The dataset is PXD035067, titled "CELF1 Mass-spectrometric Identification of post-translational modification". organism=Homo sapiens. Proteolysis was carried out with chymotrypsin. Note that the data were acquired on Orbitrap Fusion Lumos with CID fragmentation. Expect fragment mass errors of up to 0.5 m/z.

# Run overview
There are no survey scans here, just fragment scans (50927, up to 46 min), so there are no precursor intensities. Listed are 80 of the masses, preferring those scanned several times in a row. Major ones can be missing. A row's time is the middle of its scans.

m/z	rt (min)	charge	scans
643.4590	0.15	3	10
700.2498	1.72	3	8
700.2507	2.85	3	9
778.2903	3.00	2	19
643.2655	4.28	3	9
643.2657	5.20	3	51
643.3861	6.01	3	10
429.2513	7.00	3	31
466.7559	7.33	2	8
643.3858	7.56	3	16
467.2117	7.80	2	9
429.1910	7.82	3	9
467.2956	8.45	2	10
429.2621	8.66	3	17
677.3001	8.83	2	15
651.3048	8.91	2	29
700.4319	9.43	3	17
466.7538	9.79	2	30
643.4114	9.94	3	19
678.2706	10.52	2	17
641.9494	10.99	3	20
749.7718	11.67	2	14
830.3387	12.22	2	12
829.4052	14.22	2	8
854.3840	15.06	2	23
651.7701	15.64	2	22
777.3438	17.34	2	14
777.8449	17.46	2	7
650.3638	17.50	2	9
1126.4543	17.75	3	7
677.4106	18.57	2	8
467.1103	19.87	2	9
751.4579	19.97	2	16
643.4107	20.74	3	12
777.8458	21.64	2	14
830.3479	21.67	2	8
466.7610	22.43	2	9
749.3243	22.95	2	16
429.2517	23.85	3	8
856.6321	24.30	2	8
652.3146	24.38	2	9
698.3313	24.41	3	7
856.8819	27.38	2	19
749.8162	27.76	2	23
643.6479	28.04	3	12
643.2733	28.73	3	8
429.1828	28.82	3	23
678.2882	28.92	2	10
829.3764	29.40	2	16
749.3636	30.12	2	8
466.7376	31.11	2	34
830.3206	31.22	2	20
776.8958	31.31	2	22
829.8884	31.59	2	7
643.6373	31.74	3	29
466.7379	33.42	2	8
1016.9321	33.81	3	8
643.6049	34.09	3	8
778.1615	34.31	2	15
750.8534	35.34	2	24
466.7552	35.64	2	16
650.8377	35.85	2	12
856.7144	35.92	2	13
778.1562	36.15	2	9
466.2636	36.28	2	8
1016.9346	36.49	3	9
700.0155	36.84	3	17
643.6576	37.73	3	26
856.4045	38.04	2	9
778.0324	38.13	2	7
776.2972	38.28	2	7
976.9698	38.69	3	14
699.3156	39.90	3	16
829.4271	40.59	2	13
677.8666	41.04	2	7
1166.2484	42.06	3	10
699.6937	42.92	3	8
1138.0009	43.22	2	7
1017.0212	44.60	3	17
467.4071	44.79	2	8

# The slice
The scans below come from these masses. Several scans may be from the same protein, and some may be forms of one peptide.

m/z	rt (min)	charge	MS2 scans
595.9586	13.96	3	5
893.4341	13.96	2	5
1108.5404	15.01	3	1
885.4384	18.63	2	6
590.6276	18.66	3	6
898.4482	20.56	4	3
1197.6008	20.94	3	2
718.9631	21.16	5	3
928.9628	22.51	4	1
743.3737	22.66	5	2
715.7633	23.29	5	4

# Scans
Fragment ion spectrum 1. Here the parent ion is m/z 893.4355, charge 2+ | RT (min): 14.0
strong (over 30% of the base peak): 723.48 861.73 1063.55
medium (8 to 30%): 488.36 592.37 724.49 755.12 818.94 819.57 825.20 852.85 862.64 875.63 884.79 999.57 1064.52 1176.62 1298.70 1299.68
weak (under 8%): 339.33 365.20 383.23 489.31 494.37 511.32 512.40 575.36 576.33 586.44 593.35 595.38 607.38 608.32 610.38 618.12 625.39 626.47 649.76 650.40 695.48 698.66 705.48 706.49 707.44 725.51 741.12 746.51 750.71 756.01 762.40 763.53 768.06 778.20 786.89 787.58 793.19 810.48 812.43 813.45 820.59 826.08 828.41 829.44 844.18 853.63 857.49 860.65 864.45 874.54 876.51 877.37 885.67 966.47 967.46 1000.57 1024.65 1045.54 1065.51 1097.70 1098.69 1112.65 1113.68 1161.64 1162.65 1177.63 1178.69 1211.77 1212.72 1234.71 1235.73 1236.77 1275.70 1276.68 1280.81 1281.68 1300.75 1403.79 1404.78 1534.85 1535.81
Call: HNMKVLPGM[+15.9949]HHPIQM
Probability correct: 0.99
From: CUGBP Elav-like family member 1 (CELF1, Q92879)
Explained peaks: 488.36 is y4, 625.39 is y5, 762.40 is y6, 966.47 is y8, 1063.55 is y9, 1176.62 is y10, 1275.70 is y11, 1403.79 is y12, 1534.85 is y13, 768.06 is y13++, 825.20 is y14++, 511.32 is b4, 610.38 is b5, 723.48 is b6, 1161.64 is b10, 1298.70 is b11, 755.12 is b13++, 818.94 is b14++, 607.38 is y5-H2O, 365.20 is b3-H2O, 592.37 is b5-H2O, 705.48 is b6-H2O, 706.49 is b6-NH3, 884.79 is parent-H2O++, 489.31 is y4 iso1, 512.40 is b4 iso1, 626.47 is y5 iso1, 707.44 is b6-NH3 iso1, 724.49 is b6 iso1, 763.53 is y6 iso1, 967.46 is y8 iso1, 1064.52 is y9 iso1, 1162.65 is b10 iso1, 1177.63 is y10 iso1, 1276.68 is y11 iso1, 1299.68 is b11 iso1, 1404.78 is y12 iso1, 1535.81 is y13 iso1

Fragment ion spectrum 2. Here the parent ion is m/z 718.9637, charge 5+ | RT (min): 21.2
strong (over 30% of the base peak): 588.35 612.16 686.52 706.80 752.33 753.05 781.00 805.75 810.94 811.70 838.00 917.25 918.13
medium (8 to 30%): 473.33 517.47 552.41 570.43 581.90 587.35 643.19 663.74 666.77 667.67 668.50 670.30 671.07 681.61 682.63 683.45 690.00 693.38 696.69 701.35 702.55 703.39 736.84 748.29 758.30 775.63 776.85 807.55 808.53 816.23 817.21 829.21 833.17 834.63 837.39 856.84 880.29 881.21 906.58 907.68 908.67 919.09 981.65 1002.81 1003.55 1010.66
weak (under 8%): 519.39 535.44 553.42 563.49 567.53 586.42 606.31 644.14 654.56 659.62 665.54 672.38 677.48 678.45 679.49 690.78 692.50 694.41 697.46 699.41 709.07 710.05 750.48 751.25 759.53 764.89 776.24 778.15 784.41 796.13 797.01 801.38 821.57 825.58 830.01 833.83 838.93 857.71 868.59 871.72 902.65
Call: NMKVLPGM[+15.9949]HHPIQMKPADSEKNNAVEDRKLF
Probability correct: 0.70
Next best: NMKVLPGMHHPIQM[+15.9949]KPADSEKNNAVEDRKLF (confidence 0.15); NM[+15.9949]KVLPGMHHPIQMKPADSEKNNAVEDRKLF (confidence 0.10)
Too few site-determining ions to place the modification firmly.
From: CUGBP Elav-like family member 1 (CELF1, Q92879)
Explained peaks (best match): 563.49 is y4, 678.45 is y5, 807.55 is y6, 906.58 is y7, 917.25 is y16++, 810.94 is y21+++, 473.33 is b4, 586.42 is b5, 683.45 is b6, 686.52 is b12++, 880.29 is b15++, 808.53 is y6 iso1

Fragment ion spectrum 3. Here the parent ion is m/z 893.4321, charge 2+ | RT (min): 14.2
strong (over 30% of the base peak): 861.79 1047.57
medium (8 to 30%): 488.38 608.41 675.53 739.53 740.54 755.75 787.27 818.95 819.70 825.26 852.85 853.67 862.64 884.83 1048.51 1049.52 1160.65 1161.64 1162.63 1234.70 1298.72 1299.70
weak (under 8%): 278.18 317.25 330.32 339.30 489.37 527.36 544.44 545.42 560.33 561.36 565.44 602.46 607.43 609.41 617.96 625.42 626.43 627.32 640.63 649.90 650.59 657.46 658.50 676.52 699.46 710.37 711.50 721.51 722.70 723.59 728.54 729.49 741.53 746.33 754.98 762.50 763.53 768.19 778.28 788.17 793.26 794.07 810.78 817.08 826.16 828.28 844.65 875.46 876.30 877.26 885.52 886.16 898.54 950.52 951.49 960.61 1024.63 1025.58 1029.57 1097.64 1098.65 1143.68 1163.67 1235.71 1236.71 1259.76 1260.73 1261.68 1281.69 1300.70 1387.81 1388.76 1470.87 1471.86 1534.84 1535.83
The same precursor as scan 1 and at about the same time. A modification may sit on another residue here, which would move the fragments between the two sites. Recurring here: scan 1's b10, b11, b14++, y4, y5, y6, y13 and y14++.
Call: HNM[+15.9949]KVLPGMHHPIQM
Probability correct: 0.99
From: CUGBP Elav-like family member 1 (CELF1, Q92879)
Explained peaks: 278.18 is y2, 488.38 is y4, 625.42 is y5, 762.50 is y6, 950.52 is y8, 1047.57 is y9, 1160.65 is y10, 1259.76 is y11, 1387.81 is y12, 1534.84 is y13, 825.26 is y14++, 527.36 is b4, 626.43 is b5, 739.53 is b6, 1024.63 is b9, 1161.64 is b10, 1298.72 is b11, 818.95 is b14++, 607.43 is y5-H2O, 721.51 is b6-H2O, 1281.69 is b11-NH3, 608.41 is b5-H2O or y5-NH3, 884.83 is parent-H2O++, 489.37 is y4 iso1, 740.54 is b6 iso1, 763.53 is y6 iso1, 951.49 is y8 iso1, 1025.58 is b9 iso1, 1048.51 is y9 iso1, 1162.63 is b10 iso1, 1260.73 is y11 iso1, 1299.70 is b11 iso1, 1388.76 is y12 iso1, 1535.83 is y13 iso1

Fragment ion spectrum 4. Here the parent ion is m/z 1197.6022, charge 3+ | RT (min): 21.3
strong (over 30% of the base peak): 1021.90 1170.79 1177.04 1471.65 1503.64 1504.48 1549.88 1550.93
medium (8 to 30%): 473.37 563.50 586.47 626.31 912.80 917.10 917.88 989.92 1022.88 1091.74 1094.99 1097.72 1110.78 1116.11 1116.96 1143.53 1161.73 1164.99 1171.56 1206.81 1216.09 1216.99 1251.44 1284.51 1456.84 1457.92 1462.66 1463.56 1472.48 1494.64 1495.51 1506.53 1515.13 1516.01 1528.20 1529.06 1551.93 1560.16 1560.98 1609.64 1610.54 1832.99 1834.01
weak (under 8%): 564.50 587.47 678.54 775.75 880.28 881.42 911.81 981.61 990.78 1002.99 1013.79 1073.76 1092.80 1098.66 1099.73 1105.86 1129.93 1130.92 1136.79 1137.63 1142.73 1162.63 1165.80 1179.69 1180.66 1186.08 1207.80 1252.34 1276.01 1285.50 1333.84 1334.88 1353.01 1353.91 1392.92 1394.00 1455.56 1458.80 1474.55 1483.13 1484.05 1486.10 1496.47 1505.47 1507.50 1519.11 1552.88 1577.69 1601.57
Call: NMKVLPGM[+15.9949]HHPIQMKPADSEKNNAVEDRKLF
Probability correct: 0.90
From: CUGBP Elav-like family member 1 (CELF1, Q92879)
Explained peaks: 563.50 is y4, 678.54 is y5, 1091.74 is y9, 1333.84 is y11, 1549.88 is y13, 1832.99 is y16, 917.10 is y16++, 1110.78 is y19++, 1216.09 is y21++, 1284.51 is y22++, 1353.01 is y23++, 1503.64 is y26++, 1560.16 is y27++, 1609.64 is y28++, 1116.11 is y29+++, 473.37 is b4, 586.47 is b5, 1161.73 is b10, 880.28 is b15++, 1021.90 is b18++, 1392.92 is b25++, 1515.13 is b27++, 1206.81 is y21-H2O++, 1550.93 is y27-H2O++, 564.50 is y4 iso1, 587.47 is b5 iso1, 1092.80 is y9 iso1, 1162.63 is b10 iso1, 1334.88 is y11 iso1, 1834.01 is y16 iso1

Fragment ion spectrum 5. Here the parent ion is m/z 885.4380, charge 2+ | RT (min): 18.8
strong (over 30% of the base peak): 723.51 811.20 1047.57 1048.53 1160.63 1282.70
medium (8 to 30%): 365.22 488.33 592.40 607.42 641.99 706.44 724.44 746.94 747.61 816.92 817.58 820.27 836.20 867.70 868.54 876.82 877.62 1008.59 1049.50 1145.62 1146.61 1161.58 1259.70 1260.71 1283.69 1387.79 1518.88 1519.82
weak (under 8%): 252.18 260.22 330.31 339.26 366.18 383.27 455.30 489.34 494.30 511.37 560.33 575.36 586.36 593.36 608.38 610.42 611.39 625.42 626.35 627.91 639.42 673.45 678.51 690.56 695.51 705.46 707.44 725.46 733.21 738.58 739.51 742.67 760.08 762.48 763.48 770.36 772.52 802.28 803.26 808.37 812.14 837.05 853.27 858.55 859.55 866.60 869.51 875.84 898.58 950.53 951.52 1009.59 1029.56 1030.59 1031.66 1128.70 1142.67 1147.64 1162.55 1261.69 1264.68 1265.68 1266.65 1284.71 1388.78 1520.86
Against scan 3, the neutral mass is about 15.99 Da lighter. The peaks in common include scan 3's y4, y5, y6, y8, y9, y10, y11 and y12. Shifted by that mass: that scan's b4 to 511.37, b5 to 610.42, b6 to 723.51, b9 to 1008.59, b10 to 1145.62.
Call: HNMKVLPGMHHPIQM
Probability correct: 0.99
From: CUGBP Elav-like family member 1 (CELF1, Q92879)
Explained peaks: 488.33 is y4, 625.42 is y5, 762.48 is y6, 950.53 is y8, 1047.57 is y9, 1160.63 is y10, 1259.70 is y11, 1387.79 is y12, 1518.88 is y13, 760.08 is y13++, 816.92 is y14++, 252.18 is b2, 383.27 is b3, 511.37 is b4, 610.42 is b5, 723.51 is b6, 1008.59 is b9, 1145.62 is b10, 1282.70 is b11, 641.99 is b11++, 746.94 is b13++, 811.20 is b14++, 260.22 is y2-H2O, 607.42 is y5-H2O, 1029.56 is y9-H2O, 1030.59 is y9-NH3, 1142.67 is y10-H2O, 365.22 is b3-H2O, 494.30 is b4-NH3, 592.40 is b5-H2O, 705.46 is b6-H2O, 706.44 is b6-NH3, 859.55 is b8-H2O, 1128.70 is b10-NH3, 1264.68 is b11-H2O, 1265.68 is b11-NH3, 695.51 is a6, 876.82 is parent-H2O++, 489.34 is y4 iso1, 611.39 is b5 iso1, 626.35 is y5 iso1, 707.44 is b6-NH3 iso1, 724.44 is b6 iso1, 763.48 is y6 iso1, 951.52 is y8 iso1, 1009.59 is b9 iso1, 1048.53 is y9 iso1, 1146.61 is b10 iso1, 1161.58 is y10 iso1, 1260.71 is y11 iso1, 1266.65 is b11-NH3 iso1, 1283.69 is b11 iso1, 1388.78 is y12 iso1, 1519.82 is y13 iso1

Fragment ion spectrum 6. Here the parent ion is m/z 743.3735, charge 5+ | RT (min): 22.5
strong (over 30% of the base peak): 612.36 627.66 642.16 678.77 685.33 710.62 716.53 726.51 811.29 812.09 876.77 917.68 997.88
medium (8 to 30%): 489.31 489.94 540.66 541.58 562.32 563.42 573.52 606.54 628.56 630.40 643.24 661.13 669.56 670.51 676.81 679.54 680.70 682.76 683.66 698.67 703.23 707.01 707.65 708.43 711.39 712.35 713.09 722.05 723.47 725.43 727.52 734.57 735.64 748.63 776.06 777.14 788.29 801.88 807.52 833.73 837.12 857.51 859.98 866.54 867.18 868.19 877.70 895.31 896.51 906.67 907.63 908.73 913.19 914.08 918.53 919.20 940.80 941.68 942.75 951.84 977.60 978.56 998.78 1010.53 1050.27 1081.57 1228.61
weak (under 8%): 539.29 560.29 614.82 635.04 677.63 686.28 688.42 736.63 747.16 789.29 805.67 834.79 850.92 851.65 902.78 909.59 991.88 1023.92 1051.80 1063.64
Compared with scan 5, this peptide measures about 1942.97 Da heavier. Shared peaks include that scan's b6, b11++ and b13++.
Call: HNMKVLPGMHHPIQMKPADSEKNN[+0.9840]AVEDRKLF
Probability correct: 0.60
Next best: HNMKVLPGMHHPIQMKPADSEKN[+0.9840]NAVEDRKLF (confidence 0.30)
Too few site-determining ions to place the modification firmly.
From: CUGBP Elav-like family member 1 (CELF1, Q92879)
Explained peaks (best match): 678.77 is y5, 807.52 is y6, 906.67 is y7, 977.60 is y8, 917.68 is y16++, 612.36 is y16+++, 902.78 is y23+++, 997.88 is y26+++, 723.47 is b6, 573.52 is b10++, 642.16 is b11++, 747.16 is b13++, 876.77 is b15++, 940.80 is b16++, 627.66 is b16+++, 811.29 is b14++ or y21+++, 907.63 is y7 iso1, 978.56 is y8 iso1

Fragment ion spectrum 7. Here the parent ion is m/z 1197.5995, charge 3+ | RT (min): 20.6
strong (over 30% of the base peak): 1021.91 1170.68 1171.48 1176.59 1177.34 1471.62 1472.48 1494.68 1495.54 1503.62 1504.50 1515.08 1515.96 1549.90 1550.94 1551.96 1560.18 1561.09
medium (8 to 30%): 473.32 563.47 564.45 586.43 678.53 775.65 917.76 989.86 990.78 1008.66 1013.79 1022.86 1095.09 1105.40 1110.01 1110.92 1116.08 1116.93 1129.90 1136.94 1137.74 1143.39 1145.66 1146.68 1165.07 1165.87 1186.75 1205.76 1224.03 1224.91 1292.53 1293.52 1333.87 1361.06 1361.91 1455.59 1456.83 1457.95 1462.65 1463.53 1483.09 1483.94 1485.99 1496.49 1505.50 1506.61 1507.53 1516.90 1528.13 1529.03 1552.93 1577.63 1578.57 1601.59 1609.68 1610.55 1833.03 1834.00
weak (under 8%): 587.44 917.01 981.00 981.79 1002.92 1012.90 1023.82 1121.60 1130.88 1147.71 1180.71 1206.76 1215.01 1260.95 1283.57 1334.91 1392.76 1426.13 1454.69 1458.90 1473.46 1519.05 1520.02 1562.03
Same precursor as scan 4. A modification may sit on another residue here, which would move the fragments between the two sites. The peaks in common include that scan's y5, y11, y13, y16, y16++, y26++, y27++ and y28++.
Call: NMKVLPGMHHPIQM[+15.9949]KPADSEKNNAVEDRKLF
Probability correct: 0.95
From: CUGBP Elav-like family member 1 (CELF1, Q92879)
Explained peaks: 563.47 is y4, 678.53 is y5, 1205.76 is y10, 1333.87 is y11, 1462.65 is y12, 1549.90 is y13, 775.65 is y13++, 1833.03 is y16, 917.01 is y16++, 981.00 is y17++, 1224.03 is y21++, 1292.53 is y22++, 1361.06 is y23++, 1426.13 is y24++, 1454.69 is y25++, 1503.62 is y26++, 1002.92 is y26+++, 1560.18 is y27++, 1609.68 is y28++, 473.32 is b4, 586.43 is b5, 1008.66 is b9, 1145.66 is b10, 1483.94 is b13, 1021.91 is b18++, 1129.90 is b20++, 1392.76 is b25++, 1515.08 is b27++, 564.45 is y4 iso1, 587.44 is b5 iso1, 1146.68 is b10 iso1, 1206.76 is y10 iso1, 1334.91 is y11 iso1, 1550.94 is y13 iso1, 1834.00 is y16 iso1

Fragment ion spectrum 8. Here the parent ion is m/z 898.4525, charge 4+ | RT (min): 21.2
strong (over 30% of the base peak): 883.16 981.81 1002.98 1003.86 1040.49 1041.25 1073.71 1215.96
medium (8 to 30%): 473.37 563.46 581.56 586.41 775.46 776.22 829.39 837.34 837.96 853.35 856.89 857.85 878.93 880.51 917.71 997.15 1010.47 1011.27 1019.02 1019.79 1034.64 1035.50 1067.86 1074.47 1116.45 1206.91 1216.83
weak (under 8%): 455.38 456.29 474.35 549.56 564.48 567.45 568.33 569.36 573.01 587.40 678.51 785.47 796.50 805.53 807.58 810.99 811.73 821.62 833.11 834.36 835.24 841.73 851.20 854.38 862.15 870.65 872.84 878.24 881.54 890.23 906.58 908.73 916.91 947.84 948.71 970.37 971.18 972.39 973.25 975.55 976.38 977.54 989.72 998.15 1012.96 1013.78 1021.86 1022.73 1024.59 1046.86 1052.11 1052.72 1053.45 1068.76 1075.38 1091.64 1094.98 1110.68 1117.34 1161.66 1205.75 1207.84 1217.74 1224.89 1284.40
Same neutral mass as scan 4, at another charge and at about the same time. Shared peaks include scan 4's b4, b5, b10, y4, y5, y9 and y21++.
Call: NMKVLPGM[+15.9949]HHPIQMKPADSEKNNAVEDRKLF
Probability correct: 0.85
Next best: NMKVLPGMHHPIQM[+15.9949]KPADSEKNNAVEDRKLF (confidence 0.05)
Too few site-determining ions to place the modification firmly.
From: CUGBP Elav-like family member 1 (CELF1, Q92879)
Explained peaks (best match): 563.46 is y4, 678.51 is y5, 807.58 is y6, 906.58 is y7, 977.54 is y8, 1091.64 is y9, 1205.75 is y10, 775.46 is y13++, 1215.96 is y21++, 1002.98 is y26+++, 1040.49 is y27+++, 473.37 is b4, 586.41 is b5, 1024.59 is b9, 1161.66 is b10, 581.56 is b10++, 1010.47 is b27+++, 1073.71 is y28+++ or y9-H2O, 564.48 is y4 iso1, 587.40 is b5 iso1

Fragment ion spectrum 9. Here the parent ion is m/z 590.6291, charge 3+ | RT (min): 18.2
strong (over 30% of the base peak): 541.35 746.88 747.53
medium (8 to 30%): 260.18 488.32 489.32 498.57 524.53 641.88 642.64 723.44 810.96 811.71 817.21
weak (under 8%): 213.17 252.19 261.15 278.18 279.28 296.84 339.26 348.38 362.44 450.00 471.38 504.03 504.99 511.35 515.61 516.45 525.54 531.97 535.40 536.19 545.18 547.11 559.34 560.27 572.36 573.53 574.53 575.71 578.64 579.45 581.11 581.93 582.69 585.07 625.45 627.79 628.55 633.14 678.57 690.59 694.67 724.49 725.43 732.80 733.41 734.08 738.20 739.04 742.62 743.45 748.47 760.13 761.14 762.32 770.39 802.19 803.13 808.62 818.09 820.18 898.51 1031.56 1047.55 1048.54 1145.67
Same neutral mass as scan 5, at another charge. Shared peaks include scan 5's b6, b11++, b13++, b14++, y4, y9, y13++ and y14++.
Call: HNMKVLPGMHHPIQM
Probability correct: 0.99
From: CUGBP Elav-like family member 1 (CELF1, Q92879)
Explained peaks: 278.18 is y2, 488.32 is y4, 1047.55 is y9, 524.53 is y9++, 581.11 is y10++, 760.13 is y13++, 817.21 is y14++, 252.19 is b2, 723.44 is b6, 362.44 is b6++, 573.53 is b10++, 641.88 is b11++, 690.59 is b12++, 746.88 is b13++, 498.57 is b13+++, 810.96 is b14++, 541.35 is b14+++, 260.18 is y2-H2O, 724.49 is b6 iso1, 1048.54 is y9 iso1

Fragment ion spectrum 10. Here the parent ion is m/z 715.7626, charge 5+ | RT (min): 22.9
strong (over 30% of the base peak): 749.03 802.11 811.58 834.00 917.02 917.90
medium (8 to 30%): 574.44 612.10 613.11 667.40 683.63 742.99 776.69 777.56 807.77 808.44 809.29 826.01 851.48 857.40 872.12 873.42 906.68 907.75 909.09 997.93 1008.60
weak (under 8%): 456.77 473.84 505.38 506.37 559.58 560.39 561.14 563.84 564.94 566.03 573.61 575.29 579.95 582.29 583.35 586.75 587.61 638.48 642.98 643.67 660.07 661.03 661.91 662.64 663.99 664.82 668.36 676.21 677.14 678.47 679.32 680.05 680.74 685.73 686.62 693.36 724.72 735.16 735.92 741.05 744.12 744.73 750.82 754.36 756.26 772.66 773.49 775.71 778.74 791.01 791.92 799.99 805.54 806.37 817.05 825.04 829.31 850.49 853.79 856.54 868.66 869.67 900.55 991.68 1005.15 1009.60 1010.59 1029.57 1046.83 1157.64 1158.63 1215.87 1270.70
Compared with scan 8, the neutral mass is about 16.00 Da lighter. The peaks in common include scan 8's y6 and y7. Moved by the same mass: scan 8's b9 to 1008.60.
Call: NMKVLPGMHHPIQMKPADSEKNNAVEDRKLF
Probability correct: 0.99
From: CUGBP Elav-like family member 1 (CELF1, Q92879)
Explained peaks: 807.77 is y6, 906.68 is y7, 917.02 is y16++, 612.10 is y16+++, 683.63 is b6, 1008.60 is b9, 872.12 is b15++, 907.75 is y7 iso1, 1009.60 is b9 iso1

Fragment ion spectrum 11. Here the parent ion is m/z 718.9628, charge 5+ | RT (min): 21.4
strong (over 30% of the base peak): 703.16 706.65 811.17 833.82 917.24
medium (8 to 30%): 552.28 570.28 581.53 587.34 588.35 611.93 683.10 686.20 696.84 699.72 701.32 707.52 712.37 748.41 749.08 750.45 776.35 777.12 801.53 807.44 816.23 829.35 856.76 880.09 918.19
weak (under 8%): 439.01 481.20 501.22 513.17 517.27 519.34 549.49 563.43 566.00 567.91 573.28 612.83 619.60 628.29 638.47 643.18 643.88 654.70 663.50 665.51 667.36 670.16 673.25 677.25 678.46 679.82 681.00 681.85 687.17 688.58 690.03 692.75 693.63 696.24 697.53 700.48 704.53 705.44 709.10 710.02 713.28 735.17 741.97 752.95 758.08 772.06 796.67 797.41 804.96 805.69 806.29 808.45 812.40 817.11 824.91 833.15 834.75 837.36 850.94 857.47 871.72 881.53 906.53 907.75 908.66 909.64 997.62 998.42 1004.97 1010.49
Call: NMKVLPGM[+15.9949]HHPIQMKPADSEKNNAVEDRKLF
Probability correct: 0.45
Next best: NM[+15.9949]KVLPGMHHPIQMKPADSEKNNAVEDRKLF (confidence 0.40); NMKVLPGMHHPIQM[+15.9949]KPADSEKNNAVEDRKLF (confidence 0.15)
Too few site-determining ions to place the modification firmly.
From: CUGBP Elav-like family member 1 (CELF1, Q92879)
Explained peaks (best match): 563.43 is y4, 807.44 is y6, 906.53 is y7, 917.24 is y16++, 611.93 is y16+++, 811.17 is y21+++, 856.76 is y22+++, 581.53 is b10++, 750.45 is b13++, 816.23 is b14++, 880.09 is b15++, 808.45 is y6 iso1

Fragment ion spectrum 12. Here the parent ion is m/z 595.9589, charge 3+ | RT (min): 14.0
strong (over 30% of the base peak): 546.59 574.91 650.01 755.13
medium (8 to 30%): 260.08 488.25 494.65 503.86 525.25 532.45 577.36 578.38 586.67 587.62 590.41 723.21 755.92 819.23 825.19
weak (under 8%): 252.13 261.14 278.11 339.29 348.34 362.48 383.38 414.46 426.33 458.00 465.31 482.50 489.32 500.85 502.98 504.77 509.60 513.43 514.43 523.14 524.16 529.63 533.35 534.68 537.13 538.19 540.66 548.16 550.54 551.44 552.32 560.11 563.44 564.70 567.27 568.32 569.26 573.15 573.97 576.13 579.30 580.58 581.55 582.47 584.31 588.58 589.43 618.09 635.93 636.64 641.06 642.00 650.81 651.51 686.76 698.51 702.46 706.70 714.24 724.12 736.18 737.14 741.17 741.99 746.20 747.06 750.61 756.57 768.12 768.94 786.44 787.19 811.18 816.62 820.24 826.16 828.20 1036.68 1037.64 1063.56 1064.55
Same neutral mass as scan 1, in a different charge state and at about the same time. Shared peaks include that scan's b6, b13++, b14++, y4, y9, y13++ and y14++.
Call: HNMKVLPGM[+15.9949]HHPIQM
Probability correct: 0.95
From: CUGBP Elav-like family member 1 (CELF1, Q92879)
Explained peaks: 278.11 is y2, 488.25 is y4, 1063.56 is y9, 532.45 is y9++, 768.12 is y13++, 825.19 is y14++, 252.13 is b2, 723.21 is b6, 650.01 is b11++, 755.13 is b13++, 819.23 is b14++, 546.59 is b14+++, 260.08 is y2-H2O, 503.86 is b9-H2O++ or b13+++, 489.32 is y4 iso1, 724.12 is b6 iso1, 1064.55 is y9 iso1

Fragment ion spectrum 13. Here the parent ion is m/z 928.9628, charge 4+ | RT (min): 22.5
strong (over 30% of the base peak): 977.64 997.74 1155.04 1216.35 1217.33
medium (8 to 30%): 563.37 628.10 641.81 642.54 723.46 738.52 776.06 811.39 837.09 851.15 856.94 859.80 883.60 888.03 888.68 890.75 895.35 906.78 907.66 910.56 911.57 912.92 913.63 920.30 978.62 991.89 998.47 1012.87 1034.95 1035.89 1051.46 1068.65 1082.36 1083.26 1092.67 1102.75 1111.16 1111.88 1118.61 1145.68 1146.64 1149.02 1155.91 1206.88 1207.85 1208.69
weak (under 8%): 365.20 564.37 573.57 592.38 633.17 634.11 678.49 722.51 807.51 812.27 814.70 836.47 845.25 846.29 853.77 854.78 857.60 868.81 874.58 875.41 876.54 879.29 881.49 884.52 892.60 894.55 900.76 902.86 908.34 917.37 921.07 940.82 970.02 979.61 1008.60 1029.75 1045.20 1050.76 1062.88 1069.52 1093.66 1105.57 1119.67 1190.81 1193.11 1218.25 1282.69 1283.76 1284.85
Compared with scan 5, this peptide measures about 1942.96 Da heavier. The peaks in common include scan 5's b6, b9, b10, b11 and b11++.
Call: HNMKVLPGMHHPIQMKPADSEKNN[+0.9840]AVEDRKLF
Probability correct: 0.75
Next best: HNMKVLPGMHHPIQMKPADSEKN[+0.9840]NAVEDRKLF (confidence 0.15)
Too few site-determining ions to place the modification firmly.
From: CUGBP Elav-like family member 1 (CELF1, Q92879)
Explained peaks (best match): 563.37 is y4, 678.49 is y5, 807.51 is y6, 906.78 is y7, 977.64 is y8, 1092.67 is y9, 1206.88 is y10, 776.06 is y13++, 1216.35 is y21++, 1284.85 is y22++, 856.94 is y22+++, 997.74 is y26+++, 1155.04 is y30+++, 723.46 is b6, 1008.60 is b9, 1145.68 is b10, 1282.69 is b11, 641.81 is b11++, 1082.36 is b19++, 1012.87 is b27+++, 365.20 is b3-H2O, 592.38 is b5-H2O, 811.39 is y21+++ or b14++, 1111.16 is y19++ or y29+++, 564.37 is y4 iso1, 978.62 is y8 iso1, 1093.66 is y9 iso1, 1146.64 is b10 iso1, 1283.76 is b11 iso1

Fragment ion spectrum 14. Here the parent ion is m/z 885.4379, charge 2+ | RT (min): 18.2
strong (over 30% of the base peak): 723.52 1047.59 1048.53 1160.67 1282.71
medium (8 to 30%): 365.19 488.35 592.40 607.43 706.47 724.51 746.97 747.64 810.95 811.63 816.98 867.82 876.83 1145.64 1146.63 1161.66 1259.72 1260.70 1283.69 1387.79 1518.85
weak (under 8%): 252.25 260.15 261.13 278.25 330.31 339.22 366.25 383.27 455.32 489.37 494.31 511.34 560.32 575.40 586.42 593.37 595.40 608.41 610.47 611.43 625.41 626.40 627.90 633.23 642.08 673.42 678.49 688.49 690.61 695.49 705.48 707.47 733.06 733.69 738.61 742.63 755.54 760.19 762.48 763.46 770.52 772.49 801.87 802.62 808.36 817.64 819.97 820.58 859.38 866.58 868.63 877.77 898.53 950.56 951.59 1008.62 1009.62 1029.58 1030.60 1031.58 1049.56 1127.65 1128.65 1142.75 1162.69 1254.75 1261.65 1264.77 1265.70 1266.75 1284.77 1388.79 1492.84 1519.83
Same precursor as scan 5. Recurring here: that scan's y6, y8, y9, y10, y11, y12, y13 and y14++.
Call: HNMKVLPGMHHPIQM
Probability correct: 0.99
From: CUGBP Elav-like family member 1 (CELF1, Q92879)
Explained peaks: 278.25 is y2, 488.35 is y4, 625.41 is y5, 762.48 is y6, 950.56 is y8, 1047.59 is y9, 1160.67 is y10, 1259.72 is y11, 1387.79 is y12, 1518.85 is y13, 816.98 is y14++, 383.27 is b3, 511.34 is b4, 610.47 is b5, 723.52 is b6, 820.58 is b7, 1008.62 is b9, 1145.64 is b10, 1282.71 is b11, 1492.84 is b13, 746.97 is b13++, 810.95 is b14++, 260.15 is y2-H2O, 607.43 is y5-H2O, 1029.58 is y9-H2O, 365.19 is b3-H2O, 494.31 is b4-NH3, 592.40 is b5-H2O, 705.48 is b6-H2O, 706.47 is b6-NH3, 1127.65 is b10-H2O, 1128.65 is b10-NH3, 1264.77 is b11-H2O, 1265.70 is b11-NH3, 695.49 is a6, 876.83 is parent-H2O++, 489.37 is y4 iso1, 611.43 is b5 iso1, 626.40 is y5 iso1, 707.47 is b6-NH3 iso1, 724.51 is b6 iso1, 763.46 is y6 iso1, 951.59 is y8 iso1, 1009.62 is b9 iso1, 1048.53 is y9 iso1, 1146.63 is b10 iso1, 1161.66 is y10 iso1, 1260.70 is y11 iso1, 1266.75 is b11-NH3 iso1, 1283.69 is b11 iso1, 1388.79 is y12 iso1, 1519.83 is y13 iso1

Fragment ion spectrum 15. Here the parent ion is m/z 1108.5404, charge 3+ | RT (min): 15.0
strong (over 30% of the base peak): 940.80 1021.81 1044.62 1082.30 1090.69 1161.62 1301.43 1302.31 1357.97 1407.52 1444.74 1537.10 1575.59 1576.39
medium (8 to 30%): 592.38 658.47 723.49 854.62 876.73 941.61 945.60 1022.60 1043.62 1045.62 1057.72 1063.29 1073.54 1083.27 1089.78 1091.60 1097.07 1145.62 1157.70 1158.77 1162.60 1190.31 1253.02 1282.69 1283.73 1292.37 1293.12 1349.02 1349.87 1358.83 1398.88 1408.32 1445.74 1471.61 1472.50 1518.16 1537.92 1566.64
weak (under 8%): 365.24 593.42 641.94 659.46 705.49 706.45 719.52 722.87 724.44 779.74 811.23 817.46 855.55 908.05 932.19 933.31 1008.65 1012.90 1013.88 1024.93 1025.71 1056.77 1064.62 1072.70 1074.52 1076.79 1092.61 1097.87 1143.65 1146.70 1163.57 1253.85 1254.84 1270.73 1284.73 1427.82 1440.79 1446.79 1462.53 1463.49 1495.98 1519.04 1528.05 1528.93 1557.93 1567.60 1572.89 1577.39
Relative to scan 9, this peptide measures about 1553.73 Da heavier. Recurring here: that scan's b6 and b11++. Moved by the same mass, divided by the ion's charge: scan 9's y9++ to 1301.43 (y23++ here), y10++ to 1357.97 (y24++ here), y13++ to 1537.10 (y27++ here).
Call: HNMKVLPGMHHPIQMKPADSEKNNAVEDR
Probability correct: 0.99
From: CUGBP Elav-like family member 1 (CELF1, Q92879)
Explained peaks: 817.46 is y7, 945.60 is y8, 1161.62 is y10, 1444.74 is y13, 722.87 is y13++, 1572.89 is y14, 1021.81 is y18++, 1253.02 is y22++, 1301.43 is y23++, 1357.97 is y24++, 1407.52 is y25++, 1471.61 is y26++, 1537.10 is y27++, 1063.29 is y28+++, 723.49 is b6, 1008.65 is b9, 1145.62 is b10, 1282.69 is b11, 641.94 is b11++, 876.73 is b15++, 940.80 is b16++, 1082.30 is b19++, 1190.31 is b21++, 1518.16 is b27++, 1575.59 is b28++, 1143.65 is y10-H2O, 1292.37 is y23-H2O++, 365.24 is b3-H2O, 592.38 is b5-H2O, 705.49 is b6-H2O, 724.44 is b6 iso1, 1146.70 is b10 iso1, 1162.60 is y10 iso1, 1283.73 is b11 iso1, 1445.74 is y13 iso1

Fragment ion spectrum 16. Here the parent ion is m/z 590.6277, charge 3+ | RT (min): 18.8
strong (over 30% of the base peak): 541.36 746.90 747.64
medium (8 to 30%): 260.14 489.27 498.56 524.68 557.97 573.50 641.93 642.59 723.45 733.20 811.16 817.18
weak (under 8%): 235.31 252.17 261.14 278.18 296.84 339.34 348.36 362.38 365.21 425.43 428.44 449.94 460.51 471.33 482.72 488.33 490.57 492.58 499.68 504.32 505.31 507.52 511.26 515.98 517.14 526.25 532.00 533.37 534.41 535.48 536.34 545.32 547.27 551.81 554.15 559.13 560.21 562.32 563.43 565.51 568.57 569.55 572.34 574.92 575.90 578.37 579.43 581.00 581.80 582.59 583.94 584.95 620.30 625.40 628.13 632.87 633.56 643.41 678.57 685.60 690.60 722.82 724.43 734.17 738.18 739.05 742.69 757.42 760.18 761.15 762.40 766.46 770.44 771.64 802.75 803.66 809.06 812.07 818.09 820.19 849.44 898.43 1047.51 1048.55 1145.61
The same neutral mass as scan 14, at another charge. The peaks in common include scan 14's b6, b13++, b14++, y2, y4, y9 and y14++.
Call: HNMKVLPGMHHPIQM
Probability correct: 0.99
From: CUGBP Elav-like family member 1 (CELF1, Q92879)
Explained peaks: 278.18 is y2, 488.33 is y4, 1047.51 is y9, 524.68 is y9++, 581.00 is y10++, 760.18 is y13++, 817.18 is y14++, 252.17 is b2, 723.45 is b6, 573.50 is b10++, 641.93 is b11++, 690.60 is b12++, 746.90 is b13++, 498.56 is b13+++, 811.16 is b14++, 541.36 is b14+++, 260.14 is y2-H2O, 724.43 is b6 iso1, 1048.55 is y9 iso1

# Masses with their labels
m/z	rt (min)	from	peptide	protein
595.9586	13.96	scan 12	HNMKVLPGM[+15.9949]HHPIQM	CELF1
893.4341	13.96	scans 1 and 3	HNM[+15.9949]KVLPGMHHPIQM	CELF1
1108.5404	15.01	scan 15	HNMKVLPGMHHPIQMKPADSEKNNAVEDR	CELF1
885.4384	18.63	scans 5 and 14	HNMKVLPGMHHPIQM	CELF1
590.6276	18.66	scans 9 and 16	HNMKVLPGMHHPIQM	CELF1
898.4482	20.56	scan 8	NMKVLPGM[+15.9949]HHPIQMKPADSEKNNAVEDRKLF (site uncertain)	CELF1
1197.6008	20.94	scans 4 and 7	NMKVLPGMHHPIQM[+15.9949]KPADSEKNNAVEDRKLF	CELF1
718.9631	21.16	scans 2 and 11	NMKVLPGM[+15.9949]HHPIQMKPADSEKNNAVEDRKLF (site uncertain)	CELF1
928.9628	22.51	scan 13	HNMKVLPGMHHPIQMKPADSEKNN[+0.9840]AVEDRKLF (site uncertain)	CELF1
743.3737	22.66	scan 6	HNMKVLPGMHHPIQMKPADSEKNN[+0.9840]AVEDRKLF (site uncertain)	CELF1
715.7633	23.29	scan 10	NMKVLPGMHHPIQMKPADSEKNNAVEDRKLF	CELF1

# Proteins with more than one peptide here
- Scans 1, 2, 3, 4, 5, 6, 7, 8, 9, 10, 11, 12, 13, 14, 15 and 16: 4 peptides of CUGBP Elav-like family member 1 (CELF1, Q92879). These scans cover residues 80-111 of its 486 residues.